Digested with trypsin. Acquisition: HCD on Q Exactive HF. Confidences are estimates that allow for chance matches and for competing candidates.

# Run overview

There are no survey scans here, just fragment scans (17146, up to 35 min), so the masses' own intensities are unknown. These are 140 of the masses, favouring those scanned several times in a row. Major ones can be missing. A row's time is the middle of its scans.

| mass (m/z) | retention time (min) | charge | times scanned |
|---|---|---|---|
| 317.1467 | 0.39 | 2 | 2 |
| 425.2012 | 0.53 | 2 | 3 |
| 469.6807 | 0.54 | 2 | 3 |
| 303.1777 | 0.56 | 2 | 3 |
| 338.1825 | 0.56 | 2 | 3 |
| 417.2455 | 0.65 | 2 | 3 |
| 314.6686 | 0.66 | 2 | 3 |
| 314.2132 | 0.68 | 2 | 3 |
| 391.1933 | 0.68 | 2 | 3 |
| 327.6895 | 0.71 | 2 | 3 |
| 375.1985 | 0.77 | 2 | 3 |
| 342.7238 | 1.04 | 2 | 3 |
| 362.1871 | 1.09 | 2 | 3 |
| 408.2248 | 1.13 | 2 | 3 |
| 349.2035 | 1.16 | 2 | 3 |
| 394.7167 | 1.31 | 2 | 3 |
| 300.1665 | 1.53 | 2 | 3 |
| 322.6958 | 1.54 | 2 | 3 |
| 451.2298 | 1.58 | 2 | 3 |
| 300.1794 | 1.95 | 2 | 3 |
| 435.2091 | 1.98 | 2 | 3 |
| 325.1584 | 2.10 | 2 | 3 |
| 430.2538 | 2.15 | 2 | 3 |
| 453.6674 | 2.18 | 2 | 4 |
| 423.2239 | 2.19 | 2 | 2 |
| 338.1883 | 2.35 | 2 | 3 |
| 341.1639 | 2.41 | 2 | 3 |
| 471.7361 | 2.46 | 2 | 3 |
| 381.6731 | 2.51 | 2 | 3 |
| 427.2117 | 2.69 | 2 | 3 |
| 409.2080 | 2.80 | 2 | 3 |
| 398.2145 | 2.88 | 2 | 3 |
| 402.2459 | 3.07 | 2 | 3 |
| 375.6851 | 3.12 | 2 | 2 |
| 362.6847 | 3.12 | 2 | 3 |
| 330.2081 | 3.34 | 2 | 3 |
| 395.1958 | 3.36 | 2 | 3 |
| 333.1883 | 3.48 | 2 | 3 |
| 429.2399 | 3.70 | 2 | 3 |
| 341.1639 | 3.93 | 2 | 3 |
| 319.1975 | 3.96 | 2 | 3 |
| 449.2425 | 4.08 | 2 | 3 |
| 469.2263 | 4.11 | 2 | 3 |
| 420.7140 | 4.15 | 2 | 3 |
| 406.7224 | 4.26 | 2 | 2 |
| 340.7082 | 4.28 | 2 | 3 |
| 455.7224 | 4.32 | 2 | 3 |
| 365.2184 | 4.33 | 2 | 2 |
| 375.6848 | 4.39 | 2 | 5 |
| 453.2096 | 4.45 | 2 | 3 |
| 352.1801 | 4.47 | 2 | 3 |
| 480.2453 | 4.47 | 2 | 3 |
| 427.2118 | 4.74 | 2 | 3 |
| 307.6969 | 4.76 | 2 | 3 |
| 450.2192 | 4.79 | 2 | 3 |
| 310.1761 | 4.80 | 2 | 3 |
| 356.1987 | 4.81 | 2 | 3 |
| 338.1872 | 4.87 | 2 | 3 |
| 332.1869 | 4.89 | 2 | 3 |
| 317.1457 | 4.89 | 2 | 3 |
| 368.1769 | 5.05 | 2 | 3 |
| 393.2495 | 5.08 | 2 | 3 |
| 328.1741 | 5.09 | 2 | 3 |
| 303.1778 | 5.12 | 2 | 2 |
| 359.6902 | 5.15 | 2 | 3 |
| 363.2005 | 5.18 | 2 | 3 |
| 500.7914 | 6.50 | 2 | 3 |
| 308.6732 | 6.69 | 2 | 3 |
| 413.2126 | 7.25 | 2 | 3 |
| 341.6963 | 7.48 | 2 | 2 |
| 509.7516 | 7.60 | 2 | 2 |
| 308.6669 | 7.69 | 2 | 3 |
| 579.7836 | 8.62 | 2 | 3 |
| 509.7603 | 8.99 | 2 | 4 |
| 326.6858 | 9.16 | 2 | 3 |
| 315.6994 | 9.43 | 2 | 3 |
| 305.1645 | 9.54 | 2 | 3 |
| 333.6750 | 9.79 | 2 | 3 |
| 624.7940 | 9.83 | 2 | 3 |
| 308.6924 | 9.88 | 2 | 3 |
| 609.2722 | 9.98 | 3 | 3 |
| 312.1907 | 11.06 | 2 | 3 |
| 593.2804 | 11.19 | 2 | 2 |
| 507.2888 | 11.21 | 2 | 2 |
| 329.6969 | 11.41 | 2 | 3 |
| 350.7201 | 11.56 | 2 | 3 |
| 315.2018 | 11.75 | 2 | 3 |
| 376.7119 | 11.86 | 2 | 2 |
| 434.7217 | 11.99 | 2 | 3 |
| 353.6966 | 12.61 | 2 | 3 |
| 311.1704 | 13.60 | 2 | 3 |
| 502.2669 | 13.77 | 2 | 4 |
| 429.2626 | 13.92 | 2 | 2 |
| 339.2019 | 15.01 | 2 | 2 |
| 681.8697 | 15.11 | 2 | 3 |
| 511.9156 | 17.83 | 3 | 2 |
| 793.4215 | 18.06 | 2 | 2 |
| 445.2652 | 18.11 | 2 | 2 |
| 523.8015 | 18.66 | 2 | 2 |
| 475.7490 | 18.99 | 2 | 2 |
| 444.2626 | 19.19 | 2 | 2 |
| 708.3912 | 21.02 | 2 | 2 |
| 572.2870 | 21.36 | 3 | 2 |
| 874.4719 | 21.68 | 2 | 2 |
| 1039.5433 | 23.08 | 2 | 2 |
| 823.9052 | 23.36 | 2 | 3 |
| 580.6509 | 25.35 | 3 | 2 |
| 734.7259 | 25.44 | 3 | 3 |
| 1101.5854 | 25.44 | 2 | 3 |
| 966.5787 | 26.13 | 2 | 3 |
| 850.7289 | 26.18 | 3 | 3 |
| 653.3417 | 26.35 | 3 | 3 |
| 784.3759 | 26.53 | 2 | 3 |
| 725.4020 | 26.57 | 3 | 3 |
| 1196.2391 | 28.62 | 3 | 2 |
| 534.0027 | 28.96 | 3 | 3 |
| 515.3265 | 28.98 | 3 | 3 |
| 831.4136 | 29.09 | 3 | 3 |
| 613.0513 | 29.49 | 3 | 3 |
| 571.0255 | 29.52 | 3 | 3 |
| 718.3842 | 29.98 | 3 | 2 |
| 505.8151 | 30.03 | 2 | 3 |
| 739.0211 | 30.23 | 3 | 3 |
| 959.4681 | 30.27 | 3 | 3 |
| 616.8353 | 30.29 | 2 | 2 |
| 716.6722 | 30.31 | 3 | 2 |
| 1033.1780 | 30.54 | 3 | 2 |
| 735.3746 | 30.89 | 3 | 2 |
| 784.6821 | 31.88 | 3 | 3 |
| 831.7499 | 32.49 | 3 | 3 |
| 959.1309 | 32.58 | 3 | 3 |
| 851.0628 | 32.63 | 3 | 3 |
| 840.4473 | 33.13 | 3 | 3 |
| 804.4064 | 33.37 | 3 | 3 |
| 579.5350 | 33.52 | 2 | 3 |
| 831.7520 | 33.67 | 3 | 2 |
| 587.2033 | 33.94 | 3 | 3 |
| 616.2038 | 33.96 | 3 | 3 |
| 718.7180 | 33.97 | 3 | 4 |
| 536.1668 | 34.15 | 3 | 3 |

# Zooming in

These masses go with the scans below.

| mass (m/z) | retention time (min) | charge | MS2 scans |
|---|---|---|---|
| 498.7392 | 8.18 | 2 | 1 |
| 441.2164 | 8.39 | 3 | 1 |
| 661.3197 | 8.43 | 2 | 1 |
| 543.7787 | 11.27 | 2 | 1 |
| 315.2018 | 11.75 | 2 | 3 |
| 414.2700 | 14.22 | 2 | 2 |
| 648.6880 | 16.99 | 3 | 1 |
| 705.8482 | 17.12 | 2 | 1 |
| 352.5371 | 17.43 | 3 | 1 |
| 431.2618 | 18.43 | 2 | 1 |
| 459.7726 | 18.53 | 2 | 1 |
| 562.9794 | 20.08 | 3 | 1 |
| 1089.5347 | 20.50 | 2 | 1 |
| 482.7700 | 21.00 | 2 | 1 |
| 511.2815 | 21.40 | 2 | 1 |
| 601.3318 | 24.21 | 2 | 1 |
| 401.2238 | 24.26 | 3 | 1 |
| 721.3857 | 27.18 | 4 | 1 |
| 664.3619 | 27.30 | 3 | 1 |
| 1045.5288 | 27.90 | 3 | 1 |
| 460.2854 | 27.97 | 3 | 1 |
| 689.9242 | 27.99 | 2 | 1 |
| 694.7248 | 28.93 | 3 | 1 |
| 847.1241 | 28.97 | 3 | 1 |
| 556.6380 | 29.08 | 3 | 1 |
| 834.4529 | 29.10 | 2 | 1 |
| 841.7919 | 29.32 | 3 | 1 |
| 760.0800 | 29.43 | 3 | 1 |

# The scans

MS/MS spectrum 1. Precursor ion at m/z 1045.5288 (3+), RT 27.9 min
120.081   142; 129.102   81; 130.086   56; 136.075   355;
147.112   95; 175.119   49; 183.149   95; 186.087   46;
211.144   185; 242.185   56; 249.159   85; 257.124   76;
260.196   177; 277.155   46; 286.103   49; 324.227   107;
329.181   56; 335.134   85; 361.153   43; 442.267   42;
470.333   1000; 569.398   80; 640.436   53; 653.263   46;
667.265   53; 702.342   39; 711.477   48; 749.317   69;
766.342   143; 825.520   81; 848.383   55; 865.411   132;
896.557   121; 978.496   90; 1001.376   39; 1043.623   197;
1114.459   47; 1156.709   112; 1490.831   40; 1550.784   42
Hits: {"LYEM(+15.99)NVVISDTAEYGNYLFANAAVPLLK": "confident, 99%"}
Matched peaks: 470.333 = y4, 136.075 = imm(Y), 1043.623 = y10, 211.144 = int PL, 260.196 = y2, 766.342 = b6, 120.081 = imm(F), 865.411 = b7, 896.557 = y9, 1156.709 = y11, 324.227 = int PLL, 147.112 = y1, 183.149 = int PL-28, 978.496 = b8, 335.134 = int YGN, 249.159 = a2, 825.520 = y8, 129.102 = y1-18, 569.398 = y5, 257.124 = int ANA, 749.317 = b6-17, 130.086 = y1-17, 242.185 = y2-18, 848.383 = b7-17, 667.265 = b5, 640.436 = y6, 711.477 = y7, 277.155 = b2, 186.087 = int AN, 361.153 = int M(+15.99)NV, 1490.831 = y14, 702.342 = b6-64

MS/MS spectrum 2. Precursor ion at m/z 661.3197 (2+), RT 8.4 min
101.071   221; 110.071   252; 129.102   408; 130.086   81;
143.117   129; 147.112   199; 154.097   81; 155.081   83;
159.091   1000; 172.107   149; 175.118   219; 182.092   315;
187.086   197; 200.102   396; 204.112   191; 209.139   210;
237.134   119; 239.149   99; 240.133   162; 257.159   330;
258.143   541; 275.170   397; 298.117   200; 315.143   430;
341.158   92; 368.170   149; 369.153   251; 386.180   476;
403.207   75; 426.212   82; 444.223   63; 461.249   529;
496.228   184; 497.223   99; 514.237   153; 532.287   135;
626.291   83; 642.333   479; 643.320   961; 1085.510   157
Hits: {"HVETNQGHFPR": "possible, 60%"}
Matched peaks: 110.071 = imm(H), 101.071 = imm(Q), 175.118 = y1, 209.139 = a2, 1085.510 = y9, 237.134 = b2

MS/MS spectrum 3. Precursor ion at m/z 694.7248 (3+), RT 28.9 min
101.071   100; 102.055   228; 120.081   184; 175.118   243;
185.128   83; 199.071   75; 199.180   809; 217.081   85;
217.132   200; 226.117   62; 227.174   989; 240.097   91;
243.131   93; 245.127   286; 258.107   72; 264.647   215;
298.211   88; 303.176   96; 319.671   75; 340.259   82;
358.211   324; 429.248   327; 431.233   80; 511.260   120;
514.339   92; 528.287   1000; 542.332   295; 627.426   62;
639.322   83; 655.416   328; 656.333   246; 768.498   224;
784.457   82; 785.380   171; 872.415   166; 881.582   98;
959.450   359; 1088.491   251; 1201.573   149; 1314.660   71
Hits: {"LLLPFLALLESSEQPQQR": "confident, 98%"}
Matched peaks: 528.287 = y4, 227.174 = b2, 199.180 = a2, 959.450 = y8, 655.416 = int PFLALL, 429.248 = int PFLA, 358.211 = int LPF, 542.332 = int PFLAL, 245.127 = int PF, 1088.491 = y9, 175.118 = y1, 102.055 = imm(E), 768.498 = b7, 264.647 = y4^2, 217.132 = int PF-28, 120.081 = imm(F), 785.380 = y6, 872.415 = y7, 1201.573 = y10, 511.260 = y4-17, 101.071 = imm(Q), 881.582 = b8, 303.176 = y2, 243.131 = int LE, 240.097 = int EQ-18, 298.211 = int LAL, 217.081 = int ES, 185.128 = int LA, 639.322 = y5-17, 340.259 = b3, 431.233 = y3, 199.071 = int ES-18, 258.107 = int EQ, 1314.660 = y11, 226.117 = int QP

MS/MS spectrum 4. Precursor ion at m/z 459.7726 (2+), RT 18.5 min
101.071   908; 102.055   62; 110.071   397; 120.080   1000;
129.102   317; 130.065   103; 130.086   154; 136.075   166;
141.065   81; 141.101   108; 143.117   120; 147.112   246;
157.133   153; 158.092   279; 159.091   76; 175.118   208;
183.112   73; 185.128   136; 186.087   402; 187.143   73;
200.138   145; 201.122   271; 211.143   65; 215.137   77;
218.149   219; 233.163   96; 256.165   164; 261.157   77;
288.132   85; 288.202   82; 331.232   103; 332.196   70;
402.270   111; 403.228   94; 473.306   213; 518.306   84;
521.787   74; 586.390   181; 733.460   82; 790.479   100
Hits: {"(+57.02)-AGFLAAIAK": "probable, 90%"}
Matched peaks: 120.080 = imm(F), 101.071 = a1, 186.087 = b2, 129.102 = y1-18, 158.092 = a2, 201.122 = y2-17, 147.112 = y1, 218.149 = y2, 473.306 = y5, 586.390 = y6, 256.165 = int LAA, 130.086 = y1-17, 157.133 = int LA-28, 200.138 = y2-18, 185.128 = int LA, 402.270 = y4, 331.232 = y3, 790.479 = y8, 233.163 = int FL-28, 733.460 = y7, 261.157 = int FL, 332.196 = int FLA

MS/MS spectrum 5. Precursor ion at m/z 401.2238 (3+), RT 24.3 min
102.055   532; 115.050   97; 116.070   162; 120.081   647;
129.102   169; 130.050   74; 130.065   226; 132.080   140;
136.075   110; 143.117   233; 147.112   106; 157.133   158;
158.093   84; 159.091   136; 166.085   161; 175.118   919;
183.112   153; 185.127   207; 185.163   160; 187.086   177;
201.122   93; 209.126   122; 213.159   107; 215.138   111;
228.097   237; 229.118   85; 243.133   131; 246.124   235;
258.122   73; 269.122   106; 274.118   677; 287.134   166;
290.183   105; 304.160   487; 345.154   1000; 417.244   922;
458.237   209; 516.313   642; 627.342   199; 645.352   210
Hits: {"SWALVEVLER": "confident, 99%"}
Matched peaks: 345.154 = b3, 417.244 = y3, 175.118 = y1, 274.118 = b2, 516.313 = y4, 102.055 = imm(E), 304.160 = y2, 246.124 = a2, 645.352 = y5, 458.237 = b4, 185.127 = int AL, 627.342 = y5-18, 287.134 = y2-17, 185.163 = int LV-28, 157.133 = int AL-28, 159.091 = imm(W), 243.133 = int LE, 209.126 = y3^2, 215.138 = int LE-28, 213.159 = int LV, 201.122 = int VE-28, 229.118 = int VE, 158.093 = y1-17, 258.122 = int WA

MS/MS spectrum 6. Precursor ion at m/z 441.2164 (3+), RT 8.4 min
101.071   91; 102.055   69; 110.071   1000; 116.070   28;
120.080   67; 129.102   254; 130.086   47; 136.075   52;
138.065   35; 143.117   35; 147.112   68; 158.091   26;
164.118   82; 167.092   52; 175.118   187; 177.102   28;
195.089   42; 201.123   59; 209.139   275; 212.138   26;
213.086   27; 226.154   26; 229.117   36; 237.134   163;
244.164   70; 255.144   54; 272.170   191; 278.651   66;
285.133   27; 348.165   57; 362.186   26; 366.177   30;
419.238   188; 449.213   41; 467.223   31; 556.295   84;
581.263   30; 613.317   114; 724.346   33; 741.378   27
Hits: {"HVETNQGHFPR": "confident, 99%"}
Matched peaks: 110.071 = imm(H), 209.139 = a2, 272.170 = y2, 419.238 = y3, 175.118 = y1, 237.134 = b2, 613.317 = y5, 101.071 = imm(Q), 556.295 = y4, 102.055 = imm(E), 120.080 = imm(F), 278.651 = y4^2, 201.123 = int VE-28, 348.165 = b3-18, 255.144 = y2-17, 167.092 = int GH-28, 195.089 = int GH, 449.213 = b4-18, 229.117 = int VE, 724.346 = y6-17, 467.223 = b4, 366.177 = b3, 581.263 = b5, 285.133 = int HF, 741.378 = y6, 158.091 = y1-17

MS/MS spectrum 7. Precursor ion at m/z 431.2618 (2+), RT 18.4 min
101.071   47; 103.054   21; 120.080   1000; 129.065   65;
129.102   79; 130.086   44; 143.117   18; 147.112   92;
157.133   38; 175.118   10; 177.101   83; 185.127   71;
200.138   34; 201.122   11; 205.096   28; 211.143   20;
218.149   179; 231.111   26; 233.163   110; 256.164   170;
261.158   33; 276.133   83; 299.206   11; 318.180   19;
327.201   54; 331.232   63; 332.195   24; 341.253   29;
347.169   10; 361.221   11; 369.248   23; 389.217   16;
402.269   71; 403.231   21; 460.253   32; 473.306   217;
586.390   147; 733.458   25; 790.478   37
Relative to scan 4, the neutral mass is about 57.02 Da lighter. The peaks in common include scan 4's y1, y2, y3, y4, y5, y6, y7 and y8. Shifted by that mass: scan 4's b2 to 129.065.
Hits: {"AGFLAAIAK": "confident, 99%"}
Matched peaks: 120.080 = imm(F), 473.306 = y5, 218.149 = y2, 256.164 = int LAA, 586.390 = y6, 233.163 = int FL-28, 147.112 = y1, 177.101 = int GF-28, 276.133 = b3, 129.102 = y1-18, 185.127 = int LA, 402.269 = y4, 129.065 = b2, 331.232 = y3, 327.201 = int AAIA, 101.071 = a2, 130.086 = y1-17, 157.133 = int LA-28, 790.478 = y8, 200.138 = y2-18, 261.158 = int FL, 460.253 = b5, 205.096 = int GF, 733.458 = y7, 332.195 = int FLA, 369.248 = int LAAI, 403.231 = int FLAA, 318.180 = int GFL, 389.217 = b4, 201.122 = y2-17, 361.221 = a4

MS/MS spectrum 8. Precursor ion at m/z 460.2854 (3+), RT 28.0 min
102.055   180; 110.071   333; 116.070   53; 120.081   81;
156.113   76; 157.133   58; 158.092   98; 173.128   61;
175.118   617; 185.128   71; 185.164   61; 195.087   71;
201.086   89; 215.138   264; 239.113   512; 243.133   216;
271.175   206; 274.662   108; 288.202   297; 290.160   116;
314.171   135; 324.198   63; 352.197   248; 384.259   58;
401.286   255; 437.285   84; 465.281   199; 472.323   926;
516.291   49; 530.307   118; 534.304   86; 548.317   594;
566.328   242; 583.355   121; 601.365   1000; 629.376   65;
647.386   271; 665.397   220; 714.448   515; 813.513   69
Hits: {"HTLITVLEALLR": "confident, 99%"}
Matched peaks: 601.365 = y5, 472.323 = y4, 175.118 = y1, 548.317 = b5-18, 714.448 = y6, 239.113 = b2, 110.071 = imm(H), 288.202 = y2, 647.386 = b6-18, 215.138 = int TL, 401.286 = y3, 352.197 = b3, 566.328 = b5, 665.397 = b6, 243.133 = int LE, 271.175 = y2-17, 465.281 = b4, 102.055 = imm(E), 314.171 = int LEA, 583.355 = y5-18, 274.662 = b5-18^2, 158.092 = y1-17, 201.086 = int EA, 437.285 = a4, 185.128 = int AL, 813.513 = y7, 324.198 = a3, 157.133 = int AL-28, 384.259 = y3-17

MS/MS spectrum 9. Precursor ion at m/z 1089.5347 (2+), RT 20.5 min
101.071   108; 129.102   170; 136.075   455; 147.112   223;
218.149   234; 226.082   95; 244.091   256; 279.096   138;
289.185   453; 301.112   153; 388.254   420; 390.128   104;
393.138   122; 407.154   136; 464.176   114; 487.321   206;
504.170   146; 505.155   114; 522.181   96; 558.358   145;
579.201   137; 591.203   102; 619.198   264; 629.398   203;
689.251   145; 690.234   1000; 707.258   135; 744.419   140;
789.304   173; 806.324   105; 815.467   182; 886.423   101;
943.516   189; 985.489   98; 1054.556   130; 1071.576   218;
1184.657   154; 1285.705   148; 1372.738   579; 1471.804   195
Hits: {"QDYDNAVSTLQQADAAVVAAK": "confident, 99%"}
Matched peaks: 690.234 = b6-17, 1372.738 = y14, 136.075 = imm(Y), 289.185 = y3, 388.254 = y4, 619.198 = b5-17, 244.091 = b2, 218.149 = y2, 147.112 = y1, 1071.576 = y11, 487.321 = y5, 629.398 = y7, 1471.804 = y15, 943.516 = y10, 789.304 = b7-17, 129.102 = y1-18, 1184.657 = y12, 301.112 = int DNA, 1285.705 = y13, 504.170 = b4-18, 689.251 = b6-18, 558.358 = y6, 744.419 = y8, 279.096 = int DY, 407.154 = b3, 707.258 = b6, 1054.556 = y11-17, 393.138 = int YDN, 505.155 = b4-17, 464.176 = int YDNA, 101.071 = a1, 806.324 = b7, 390.128 = b3-17, 522.181 = b4, 226.082 = b2-18

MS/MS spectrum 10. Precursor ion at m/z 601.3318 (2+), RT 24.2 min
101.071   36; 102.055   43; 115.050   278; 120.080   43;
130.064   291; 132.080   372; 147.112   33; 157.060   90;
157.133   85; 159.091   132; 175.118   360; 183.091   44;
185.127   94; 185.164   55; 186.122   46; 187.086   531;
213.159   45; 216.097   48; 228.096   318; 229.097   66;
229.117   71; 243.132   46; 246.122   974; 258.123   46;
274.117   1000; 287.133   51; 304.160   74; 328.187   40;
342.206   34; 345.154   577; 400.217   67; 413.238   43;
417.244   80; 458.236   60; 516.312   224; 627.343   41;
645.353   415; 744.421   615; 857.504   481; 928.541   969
The same neutral mass as scan 5, at another charge and at about the same time. Shared peaks include scan 5's b2, b3, b4, y1, y2, y3, y4 and y5.
Hits: {"SWALVEVLER": "confident, 99%"}
Matched peaks: 274.117 = b2, 246.122 = a2, 928.541 = y8, 744.421 = y6, 345.154 = b3, 857.504 = y7, 645.353 = y5, 175.118 = y1, 516.312 = y4, 159.091 = imm(W), 185.127 = int AL, 157.133 = int AL-28, 417.244 = y3, 304.160 = y2, 229.117 = int VE, 400.217 = y3-17, 458.236 = b4, 185.164 = int LV-28, 287.133 = y2-17, 258.123 = int WA, 243.132 = int LE, 213.159 = int LV, 413.238 = int ALVE, 102.055 = imm(E), 627.343 = y5-18, 328.187 = int VEV

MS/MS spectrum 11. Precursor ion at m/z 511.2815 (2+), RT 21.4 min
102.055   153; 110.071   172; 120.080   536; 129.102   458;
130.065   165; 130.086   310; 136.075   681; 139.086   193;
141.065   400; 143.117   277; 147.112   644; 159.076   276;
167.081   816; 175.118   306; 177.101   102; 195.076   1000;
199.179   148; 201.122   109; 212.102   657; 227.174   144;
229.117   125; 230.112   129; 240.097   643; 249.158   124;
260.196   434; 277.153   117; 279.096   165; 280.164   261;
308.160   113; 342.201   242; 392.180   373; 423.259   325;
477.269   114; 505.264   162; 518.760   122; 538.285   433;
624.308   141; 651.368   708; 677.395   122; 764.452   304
Hits: {"(+57.02)-EALLDYLK": "possible, 55%", "E(+57.02)ALLDYLK": "unlikely, 10%"}
Matched peaks for the first candidate: 651.368 = y5, 136.075 = imm(Y), 147.112 = y1, 240.097 = b2-18, 129.102 = y1-18, 260.196 = y2, 538.285 = y4, 392.180 = int LDY, 423.259 = y3, 130.086 = y1-17, 764.452 = y6, 159.076 = a1, 342.201 = int LLD, 505.264 = int LLDY, 102.055 = imm(E), 230.112 = a2

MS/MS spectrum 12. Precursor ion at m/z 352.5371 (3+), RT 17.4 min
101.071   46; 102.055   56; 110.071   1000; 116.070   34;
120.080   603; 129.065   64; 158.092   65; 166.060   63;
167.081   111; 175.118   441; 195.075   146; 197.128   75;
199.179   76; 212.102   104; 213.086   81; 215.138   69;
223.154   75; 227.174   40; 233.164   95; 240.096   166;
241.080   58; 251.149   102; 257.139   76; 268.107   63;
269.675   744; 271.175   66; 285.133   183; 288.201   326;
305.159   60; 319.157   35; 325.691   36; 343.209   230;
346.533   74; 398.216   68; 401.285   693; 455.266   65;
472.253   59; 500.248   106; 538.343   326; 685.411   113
Hits: {"QELFHLIR": "confident, 99%"}
Matched peaks: 110.071 = imm(H), 269.675 = y4^2, 401.285 = y3, 120.080 = imm(F), 175.118 = y1, 538.343 = y4, 288.201 = y2, 343.209 = y5^2, 285.133 = int FH, 240.096 = b2-18, 685.411 = y5, 500.248 = b4-18, 251.149 = int HL, 199.179 = int LI-28, 257.139 = int FH-28, 223.154 = int HL-28, 346.533 = precursor-18^3, 398.216 = int LFH, 271.175 = y2-17, 158.092 = y1-17, 455.266 = y7-18^2, 241.080 = b2-17, 102.055 = imm(E), 101.071 = a1, 227.174 = int LI, 319.157 = b5-18^2

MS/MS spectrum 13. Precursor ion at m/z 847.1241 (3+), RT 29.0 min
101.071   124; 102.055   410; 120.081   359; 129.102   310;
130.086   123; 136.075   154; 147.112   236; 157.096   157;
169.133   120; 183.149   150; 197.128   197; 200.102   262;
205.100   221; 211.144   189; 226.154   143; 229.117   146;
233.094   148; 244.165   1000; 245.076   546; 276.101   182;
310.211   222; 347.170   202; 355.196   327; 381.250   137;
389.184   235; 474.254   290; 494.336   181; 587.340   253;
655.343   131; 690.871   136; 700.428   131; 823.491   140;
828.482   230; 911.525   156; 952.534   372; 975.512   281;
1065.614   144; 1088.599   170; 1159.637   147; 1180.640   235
Hits: {"LPVLATLDELDEAALM(+15.99)QILTEPK": "confident, 98%"}
Matched peaks: 244.165 = y2, 245.076 = int DE, 102.055 = imm(E), 952.534 = b9, 355.196 = y3-18, 129.102 = y1-18, 474.254 = y4, 975.512 = y8, 587.340 = y5, 147.112 = y1, 1180.640 = b11, 389.184 = int LM(+15.99)Q, 828.482 = y7, 310.211 = b3, 197.128 = int PV, 211.144 = b2, 276.101 = int M(+15.99)Q, 494.336 = b5, 1088.599 = y9, 183.149 = a2, 1159.637 = y10, 229.117 = y4-17^2, 1065.614 = b10, 226.154 = y2-18, 823.491 = b8, 381.250 = int PVLA, 700.428 = y6, 101.071 = imm(Q), 130.086 = y1-17, 169.133 = int PV-28

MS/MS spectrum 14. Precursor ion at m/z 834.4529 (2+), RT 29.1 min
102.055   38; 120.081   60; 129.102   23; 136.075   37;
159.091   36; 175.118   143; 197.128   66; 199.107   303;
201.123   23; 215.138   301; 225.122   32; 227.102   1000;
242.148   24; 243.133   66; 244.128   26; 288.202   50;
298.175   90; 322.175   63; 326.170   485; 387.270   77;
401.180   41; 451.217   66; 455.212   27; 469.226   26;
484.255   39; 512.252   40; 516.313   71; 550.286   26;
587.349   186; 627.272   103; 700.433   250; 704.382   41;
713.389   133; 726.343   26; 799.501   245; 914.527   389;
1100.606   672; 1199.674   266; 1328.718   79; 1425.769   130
Hits: {"ELPEVWDVLAEVIR": "confident, 99%"}
Matched peaks: 227.102 = int PE, 1100.606 = y9, 326.170 = int PEV, 914.527 = y8, 199.107 = int PE-28, 215.138 = a2, 1199.674 = y10, 700.433 = y6, 799.501 = y7, 587.349 = y5, 175.118 = y1, 713.389 = y12^2, 1425.769 = y12, 627.272 = int PEVWD, 1328.718 = y11, 387.270 = y3, 516.313 = y4, 243.133 = b2, 451.217 = b4-18, 322.175 = b3-18, 288.202 = y2, 401.180 = int VWD, 704.382 = y12-18^2, 512.252 = int PEVW, 102.055 = a1, 159.091 = imm(W), 225.122 = b2-18, 726.343 = int PEVWDV, 550.286 = b5-18, 469.226 = b4

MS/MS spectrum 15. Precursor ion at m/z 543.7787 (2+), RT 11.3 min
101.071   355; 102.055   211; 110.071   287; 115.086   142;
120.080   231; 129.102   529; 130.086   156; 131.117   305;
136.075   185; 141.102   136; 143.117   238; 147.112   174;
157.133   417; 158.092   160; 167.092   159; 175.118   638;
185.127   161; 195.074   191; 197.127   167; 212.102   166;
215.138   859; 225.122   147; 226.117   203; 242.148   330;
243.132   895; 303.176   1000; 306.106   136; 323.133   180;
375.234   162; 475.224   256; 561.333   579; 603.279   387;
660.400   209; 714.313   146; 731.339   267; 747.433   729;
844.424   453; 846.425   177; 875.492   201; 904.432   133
Hits: {"LELQQGDQR": "confident, 99%"}
Matched peaks: 303.176 = y2, 243.132 = b2, 215.138 = a2, 175.118 = y1, 844.424 = y7, 603.279 = y5, 101.071 = imm(Q), 242.148 = int LQ, 731.339 = y6, 475.224 = y4, 102.055 = imm(E), 158.092 = y1-17, 225.122 = b2-18, 714.313 = y6-17

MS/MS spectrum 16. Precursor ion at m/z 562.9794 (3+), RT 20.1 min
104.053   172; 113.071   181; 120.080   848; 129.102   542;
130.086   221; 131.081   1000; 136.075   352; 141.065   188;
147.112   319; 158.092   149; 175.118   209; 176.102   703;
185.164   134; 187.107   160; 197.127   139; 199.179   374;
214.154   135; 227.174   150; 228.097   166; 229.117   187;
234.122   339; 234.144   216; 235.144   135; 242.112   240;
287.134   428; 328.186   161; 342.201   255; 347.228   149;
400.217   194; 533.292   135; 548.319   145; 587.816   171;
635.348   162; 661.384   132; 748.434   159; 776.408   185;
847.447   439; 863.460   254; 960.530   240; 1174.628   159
Hits: {"(+57.02)-TQLIDVIADKADLSK": "likely, 70%"}
Matched peaks: 131.081 = a1, 129.102 = y1-18, 847.447 = y8, 287.134 = b2, 147.112 = y1, 342.201 = int LID, 960.530 = y9, 130.086 = y1-17, 234.144 = y2, 400.217 = b3, 776.408 = y7, 587.816 = y11^2, 635.348 = y12-18^2, 328.186 = int IDV, 1174.628 = y11, 347.228 = y3, 533.292 = y5, 661.384 = y6

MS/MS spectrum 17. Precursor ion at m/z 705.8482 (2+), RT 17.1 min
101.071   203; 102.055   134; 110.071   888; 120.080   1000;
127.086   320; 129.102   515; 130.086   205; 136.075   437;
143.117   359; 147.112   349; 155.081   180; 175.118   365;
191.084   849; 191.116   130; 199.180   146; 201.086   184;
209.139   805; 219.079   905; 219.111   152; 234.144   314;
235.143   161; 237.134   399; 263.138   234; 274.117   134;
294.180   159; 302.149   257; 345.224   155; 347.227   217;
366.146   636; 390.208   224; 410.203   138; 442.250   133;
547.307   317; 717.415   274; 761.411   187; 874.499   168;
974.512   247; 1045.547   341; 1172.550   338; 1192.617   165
Hits: {"M(+15.99)AFAEQGIAELSK": "confident, 99%"}
Matched peaks: 120.080 = imm(F), 219.079 = b2, 191.084 = a2, 366.146 = b3, 129.102 = y1-18, 147.112 = y1, 1045.547 = y10, 547.307 = y5, 234.144 = y2, 717.415 = y7, 302.149 = b3-64, 974.512 = y9, 347.227 = y3, 130.086 = y1-17, 101.071 = imm(Q), 201.086 = int AE, 155.081 = b2-64, 1192.617 = y11, 219.111 = int AF, 102.055 = imm(E), 191.116 = int AF-28

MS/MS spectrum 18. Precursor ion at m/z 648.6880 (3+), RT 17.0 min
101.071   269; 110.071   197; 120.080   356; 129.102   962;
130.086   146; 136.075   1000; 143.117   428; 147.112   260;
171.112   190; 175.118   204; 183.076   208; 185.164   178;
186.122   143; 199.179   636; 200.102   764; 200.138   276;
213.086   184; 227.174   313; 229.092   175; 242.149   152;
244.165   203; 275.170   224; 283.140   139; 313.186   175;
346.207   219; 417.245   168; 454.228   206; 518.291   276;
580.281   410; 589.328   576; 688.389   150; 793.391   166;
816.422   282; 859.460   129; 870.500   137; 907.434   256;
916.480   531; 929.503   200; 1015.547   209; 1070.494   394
Hits: {"AKYPDLQIVGGNVATAAGAK": "confident, 99%"}
Matched peaks: 136.075 = imm(Y), 129.102 = y1-18, 200.102 = int AAG, 589.328 = y7, 916.480 = y11, 816.422 = b7, 518.291 = y6, 200.138 = b2, 101.071 = imm(Q), 147.112 = y1, 275.170 = y3, 346.207 = y4, 1015.547 = y12, 454.228 = int PDLQ, 929.503 = b8, 229.092 = int GGN, 417.245 = y5, 688.389 = y8, 130.086 = y1-17, 859.460 = y10

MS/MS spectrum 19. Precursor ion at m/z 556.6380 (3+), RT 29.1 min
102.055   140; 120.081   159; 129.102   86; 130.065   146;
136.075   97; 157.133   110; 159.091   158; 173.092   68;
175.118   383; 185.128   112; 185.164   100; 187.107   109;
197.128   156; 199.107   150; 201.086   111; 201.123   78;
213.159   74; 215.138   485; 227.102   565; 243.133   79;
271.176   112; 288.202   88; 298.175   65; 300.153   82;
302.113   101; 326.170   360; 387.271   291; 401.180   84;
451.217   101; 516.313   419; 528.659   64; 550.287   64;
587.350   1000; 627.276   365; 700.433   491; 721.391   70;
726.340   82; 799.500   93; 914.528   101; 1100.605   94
Same neutral mass as scan 14, in a different charge state and at about the same time. The peaks in common include scan 14's y2, y3, y4, y5, y6, y7, y8 and y9.
Hits: {"ELPEVWDVLAEVIR": "confident, 99%"}
Matched peaks: 587.350 = y5, 227.102 = int PE, 700.433 = y6, 215.138 = a2, 516.313 = y4, 175.118 = y1, 627.276 = int PEVWD, 326.170 = int PEV, 387.271 = y3, 159.091 = imm(W), 199.107 = int PE-28, 102.055 = a1, 271.176 = y2-17, 185.128 = int LA, 201.086 = int AE, 157.133 = int LA-28, 914.528 = y8, 302.113 = int WD, 451.217 = b4-18, 185.164 = int VL-28, 1100.605 = y9, 799.500 = y7, 288.202 = y2, 401.180 = int VWD, 300.153 = int AEV, 726.340 = int PEVWDV, 243.133 = b2, 213.159 = int VL, 173.092 = int AE-28, 550.287 = b5-18

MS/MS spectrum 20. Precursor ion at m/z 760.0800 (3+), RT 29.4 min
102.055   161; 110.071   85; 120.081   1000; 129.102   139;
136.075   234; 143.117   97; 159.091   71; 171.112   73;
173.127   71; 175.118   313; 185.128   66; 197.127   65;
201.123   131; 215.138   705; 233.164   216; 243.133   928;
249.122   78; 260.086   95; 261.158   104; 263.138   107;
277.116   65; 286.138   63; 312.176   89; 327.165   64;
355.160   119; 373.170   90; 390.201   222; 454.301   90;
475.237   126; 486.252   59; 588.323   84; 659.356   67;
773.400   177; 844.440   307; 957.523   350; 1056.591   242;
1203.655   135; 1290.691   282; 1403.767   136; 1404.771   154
Hits: {"LEFLGDSILSFVIANALYHR": "confident, 99%"}
Matched peaks: 120.081 = imm(F), 243.133 = b2, 215.138 = a2, 957.523 = y8, 175.118 = y1, 844.440 = y7, 1290.691 = y11, 1056.591 = y9, 136.075 = imm(Y), 390.201 = b3, 233.164 = int FL-28, 773.400 = y6, 102.055 = imm(E), 1404.771 = y12 iso1, 1403.767 = y12, 1203.655 = y10, 201.123 = int SI, 475.237 = y3, 261.158 = int FL, 143.117 = int LG-28, 260.086 = int GDS, 373.170 = int LGDS, 312.176 = y2, 110.071 = imm(H), 588.323 = y4, 249.122 = int EF-28, 171.112 = int LG, 173.127 = int SI-28, 659.356 = y5, 185.128 = int IA, 277.116 = int EF, 286.138 = int LGD

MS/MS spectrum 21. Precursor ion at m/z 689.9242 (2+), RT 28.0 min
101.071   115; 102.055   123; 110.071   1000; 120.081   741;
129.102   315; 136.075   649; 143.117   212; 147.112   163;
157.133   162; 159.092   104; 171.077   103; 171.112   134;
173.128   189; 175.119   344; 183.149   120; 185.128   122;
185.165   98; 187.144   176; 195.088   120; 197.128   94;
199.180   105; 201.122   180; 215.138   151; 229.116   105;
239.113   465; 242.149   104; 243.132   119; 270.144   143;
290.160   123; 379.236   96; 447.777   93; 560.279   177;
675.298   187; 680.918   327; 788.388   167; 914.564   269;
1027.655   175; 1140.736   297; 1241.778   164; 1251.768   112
Hits: {"HTLITVLEALLR": "probable, 90%"}
Matched peaks: 110.071 = imm(H), 239.113 = b2, 175.119 = y1, 680.918 = precursor-18^2, 1140.736 = y10, 914.564 = y8, 1027.655 = y9, 1241.778 = y11, 102.055 = imm(E)

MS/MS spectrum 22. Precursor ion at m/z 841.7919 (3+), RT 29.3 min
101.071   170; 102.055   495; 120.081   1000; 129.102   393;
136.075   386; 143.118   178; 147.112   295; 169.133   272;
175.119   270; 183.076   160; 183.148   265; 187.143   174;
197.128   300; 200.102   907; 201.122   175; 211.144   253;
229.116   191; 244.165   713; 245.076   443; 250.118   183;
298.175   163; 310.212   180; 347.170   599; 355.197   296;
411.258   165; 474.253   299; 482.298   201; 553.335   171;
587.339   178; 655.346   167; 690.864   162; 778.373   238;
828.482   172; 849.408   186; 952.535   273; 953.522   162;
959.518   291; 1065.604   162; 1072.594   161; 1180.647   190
Compared with scan 13, this peptide measures about 16.00 Da lighter. Shared peaks include that scan's b9, b10, b11, y1, y2, y4, y5 and y7. Moved by the same mass: that scan's y8 to 959.518, y9 to 1072.594.
Hits: {"LPVLATLDELDEAALMQILTEPK": "confident, 99%"}
Matched peaks: 244.165 = y2, 102.055 = imm(E), 129.102 = y1-18, 474.253 = y4, 355.197 = y3-18, 147.112 = y1, 959.518 = y8, 952.535 = b9, 183.148 = a2, 211.144 = b2, 482.298 = int PVLAT, 229.116 = y4-17^2, 1180.647 = b11, 310.212 = b3, 587.339 = y5, 828.482 = y7, 101.071 = imm(Q), 1065.604 = b10, 1072.594 = y9

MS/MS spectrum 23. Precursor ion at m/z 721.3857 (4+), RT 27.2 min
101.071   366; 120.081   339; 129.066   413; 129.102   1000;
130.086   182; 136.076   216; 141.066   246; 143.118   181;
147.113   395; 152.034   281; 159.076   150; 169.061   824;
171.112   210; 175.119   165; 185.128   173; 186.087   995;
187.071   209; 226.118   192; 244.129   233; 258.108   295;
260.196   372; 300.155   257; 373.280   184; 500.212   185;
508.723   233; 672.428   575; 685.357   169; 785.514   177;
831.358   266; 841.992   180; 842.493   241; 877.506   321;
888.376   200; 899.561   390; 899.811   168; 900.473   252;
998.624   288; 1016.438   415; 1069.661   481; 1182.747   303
Hits: {"GQSSDREQQIADAADKLAVNIGLEILK": "confident, 99%"}
Matched peaks: 129.102 = y1-18, 186.087 = b2, 169.061 = b2-17, 672.428 = y6, 1069.661 = y10, 1016.438 = b9, 147.113 = y1, 899.561 = y8, 260.196 = y2, 101.071 = imm(Q), 877.506 = y17^2, 1182.747 = y11, 258.108 = int EQ, 998.624 = y9, 300.155 = int IAD, 842.493 = y16^2 iso1, 244.129 = int DK, 508.723 = b9^2, 171.112 = int AV, 187.071 = int AD, 888.376 = b8, 500.212 = b9-17^2, 373.280 = y3, 130.086 = y1-17, 143.118 = int AV-28, 841.992 = y16^2, 785.514 = y7, 185.128 = int IA, 899.811 = y25^3, 159.076 = int AD-28

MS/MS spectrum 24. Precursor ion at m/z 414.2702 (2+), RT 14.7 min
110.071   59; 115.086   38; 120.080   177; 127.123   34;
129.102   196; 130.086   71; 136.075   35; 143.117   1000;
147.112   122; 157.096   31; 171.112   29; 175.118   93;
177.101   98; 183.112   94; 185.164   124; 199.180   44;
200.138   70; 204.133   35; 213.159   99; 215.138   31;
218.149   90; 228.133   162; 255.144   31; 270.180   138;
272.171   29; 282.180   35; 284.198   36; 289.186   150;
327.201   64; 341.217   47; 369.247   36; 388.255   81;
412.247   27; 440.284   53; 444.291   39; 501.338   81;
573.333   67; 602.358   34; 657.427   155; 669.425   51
Hits: {"(+57.02)-IGVLVAAK": "probable, 90%"}
Matched peaks: 143.117 = a1, 129.102 = y1-18, 228.133 = b2, 657.427 = y7, 289.186 = y3, 270.180 = int GVL, 185.164 = int VL-28, 147.112 = y1, 213.159 = int VL, 218.149 = y2, 388.255 = y4, 501.338 = y5, 130.086 = y1-17, 200.138 = a2, 327.201 = b3, 440.284 = b4, 369.247 = int GVLV, 284.198 = int LVA, 157.096 = int GV, 171.112 = b1

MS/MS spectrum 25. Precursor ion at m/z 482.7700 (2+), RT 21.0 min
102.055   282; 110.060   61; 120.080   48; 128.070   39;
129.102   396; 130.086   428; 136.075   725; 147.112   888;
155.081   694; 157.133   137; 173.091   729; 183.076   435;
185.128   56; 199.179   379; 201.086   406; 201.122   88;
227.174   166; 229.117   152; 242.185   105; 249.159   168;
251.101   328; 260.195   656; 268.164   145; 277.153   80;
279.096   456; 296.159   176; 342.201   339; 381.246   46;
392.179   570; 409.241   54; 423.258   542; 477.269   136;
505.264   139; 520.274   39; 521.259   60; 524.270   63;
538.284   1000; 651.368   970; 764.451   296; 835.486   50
Hits: {"EALLDYLK": "confident, 99%"}
Matched peaks: 538.284 = y4, 651.368 = y5, 147.112 = y1, 173.091 = a2, 136.075 = imm(Y), 260.195 = y2, 392.179 = int LDY, 423.258 = y3, 279.096 = int DY, 183.076 = b2-18, 130.086 = y1-17, 201.086 = b2, 129.102 = y1-18, 199.179 = int LL-28, 342.201 = int LLD, 251.101 = int DY-28, 764.451 = y6, 102.055 = a1, 296.159 = b3-18, 249.159 = int YL-28, 227.174 = int LL, 229.117 = int LD, 505.264 = int LLDY, 157.133 = int AL-28, 242.185 = y2-18, 201.122 = int LD-28, 277.153 = int YL, 524.270 = b5-18, 521.259 = y4-17, 185.128 = int AL, 409.241 = b4-18, 835.486 = y7, 520.274 = y4-18

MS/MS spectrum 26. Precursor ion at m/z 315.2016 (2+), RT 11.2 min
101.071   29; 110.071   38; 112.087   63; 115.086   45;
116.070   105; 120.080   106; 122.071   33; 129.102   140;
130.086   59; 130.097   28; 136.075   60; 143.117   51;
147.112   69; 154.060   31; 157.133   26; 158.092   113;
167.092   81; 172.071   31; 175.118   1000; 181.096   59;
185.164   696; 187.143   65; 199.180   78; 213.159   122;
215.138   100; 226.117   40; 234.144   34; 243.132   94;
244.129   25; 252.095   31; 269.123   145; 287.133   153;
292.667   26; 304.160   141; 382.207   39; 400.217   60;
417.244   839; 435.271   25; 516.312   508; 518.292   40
Hits: no peptide assigned

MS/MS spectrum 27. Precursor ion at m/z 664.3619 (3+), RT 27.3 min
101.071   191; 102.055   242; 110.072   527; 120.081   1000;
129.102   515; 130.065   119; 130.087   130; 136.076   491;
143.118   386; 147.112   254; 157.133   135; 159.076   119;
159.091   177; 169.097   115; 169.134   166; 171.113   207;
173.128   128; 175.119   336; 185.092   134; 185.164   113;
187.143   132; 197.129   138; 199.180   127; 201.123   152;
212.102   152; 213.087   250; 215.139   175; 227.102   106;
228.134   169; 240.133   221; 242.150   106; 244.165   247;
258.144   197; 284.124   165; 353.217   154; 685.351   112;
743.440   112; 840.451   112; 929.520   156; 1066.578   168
Hits: {"VPDAASVATIHWLEGVLGR": "probable, 90%"}
Matched peaks: 110.072 = imm(H), 175.119 = y1, 102.055 = imm(E), 240.133 = int ASV-18, 258.144 = int ASV, 159.091 = imm(W), 1066.578 = y9, 169.134 = a2, 284.124 = int PDA, 929.520 = y8, 197.129 = b2, 743.440 = y7

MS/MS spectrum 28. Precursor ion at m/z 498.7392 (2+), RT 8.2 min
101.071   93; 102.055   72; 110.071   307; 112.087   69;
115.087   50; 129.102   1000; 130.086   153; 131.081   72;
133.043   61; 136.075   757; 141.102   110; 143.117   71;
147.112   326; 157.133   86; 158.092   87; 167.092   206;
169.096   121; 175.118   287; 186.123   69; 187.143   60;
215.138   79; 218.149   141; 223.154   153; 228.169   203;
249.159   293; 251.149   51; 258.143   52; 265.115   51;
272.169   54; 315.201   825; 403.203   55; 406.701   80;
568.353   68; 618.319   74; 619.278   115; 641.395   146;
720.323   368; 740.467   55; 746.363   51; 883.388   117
Hits: {"IYTSENNR": "confident, 99%"}
Matched peaks: 136.075 = imm(Y), 720.323 = y6, 249.159 = a2, 175.118 = y1, 883.388 = y7, 619.278 = y5, 158.092 = y1-17, 102.055 = imm(E), 112.087 = imm(R-17), 403.203 = y3

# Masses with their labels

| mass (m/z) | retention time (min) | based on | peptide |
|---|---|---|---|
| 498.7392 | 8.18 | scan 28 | IYTSENNR |
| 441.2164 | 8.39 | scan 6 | HVETNQGHFPR |
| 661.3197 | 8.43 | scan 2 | HVETNQGHFPR (uncertain) |
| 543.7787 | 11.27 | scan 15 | LELQQGDQR |
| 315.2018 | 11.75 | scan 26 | unknown |
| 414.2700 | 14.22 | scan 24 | (+57.02)-IGVLVAAK |
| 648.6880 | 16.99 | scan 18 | AKYPDLQIVGGNVATAAGAK |
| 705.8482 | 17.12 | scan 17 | M(+15.99)AFAEQGIAELSK |
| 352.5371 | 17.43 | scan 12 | QELFHLIR |
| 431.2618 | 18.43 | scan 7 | AGFLAAIAK |
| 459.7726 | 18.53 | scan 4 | (+57.02)-AGFLAAIAK |
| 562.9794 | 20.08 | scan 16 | (+57.02)-TQLIDVIADKADLSK (uncertain) |
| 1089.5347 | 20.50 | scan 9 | QDYDNAVSTLQQADAAVVAAK |
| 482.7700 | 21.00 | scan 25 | EALLDYLK |
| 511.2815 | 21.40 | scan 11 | (+57.02)-EALLDYLK (uncertain) |
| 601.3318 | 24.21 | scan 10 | SWALVEVLER |
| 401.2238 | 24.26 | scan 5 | SWALVEVLER |
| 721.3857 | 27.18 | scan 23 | GQSSDREQQIADAADKLAVNIGLEILK |
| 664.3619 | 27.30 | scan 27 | VPDAASVATIHWLEGVLGR |
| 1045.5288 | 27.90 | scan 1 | LYEM(+15.99)NVVISDTAEYGNYLFANAAVPLLK |
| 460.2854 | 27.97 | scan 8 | HTLITVLEALLR |
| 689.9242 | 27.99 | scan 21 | HTLITVLEALLR |
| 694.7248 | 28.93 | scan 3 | LLLPFLALLESSEQPQQR |
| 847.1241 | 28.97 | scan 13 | LPVLATLDELDEAALM(+15.99)QILTEPK |
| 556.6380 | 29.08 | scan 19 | ELPEVWDVLAEVIR |
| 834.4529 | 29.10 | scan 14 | ELPEVWDVLAEVIR |
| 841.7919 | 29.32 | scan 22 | LPVLATLDELDEAALMQILTEPK |
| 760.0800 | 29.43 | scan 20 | LEFLGDSILSFVIANALYHR |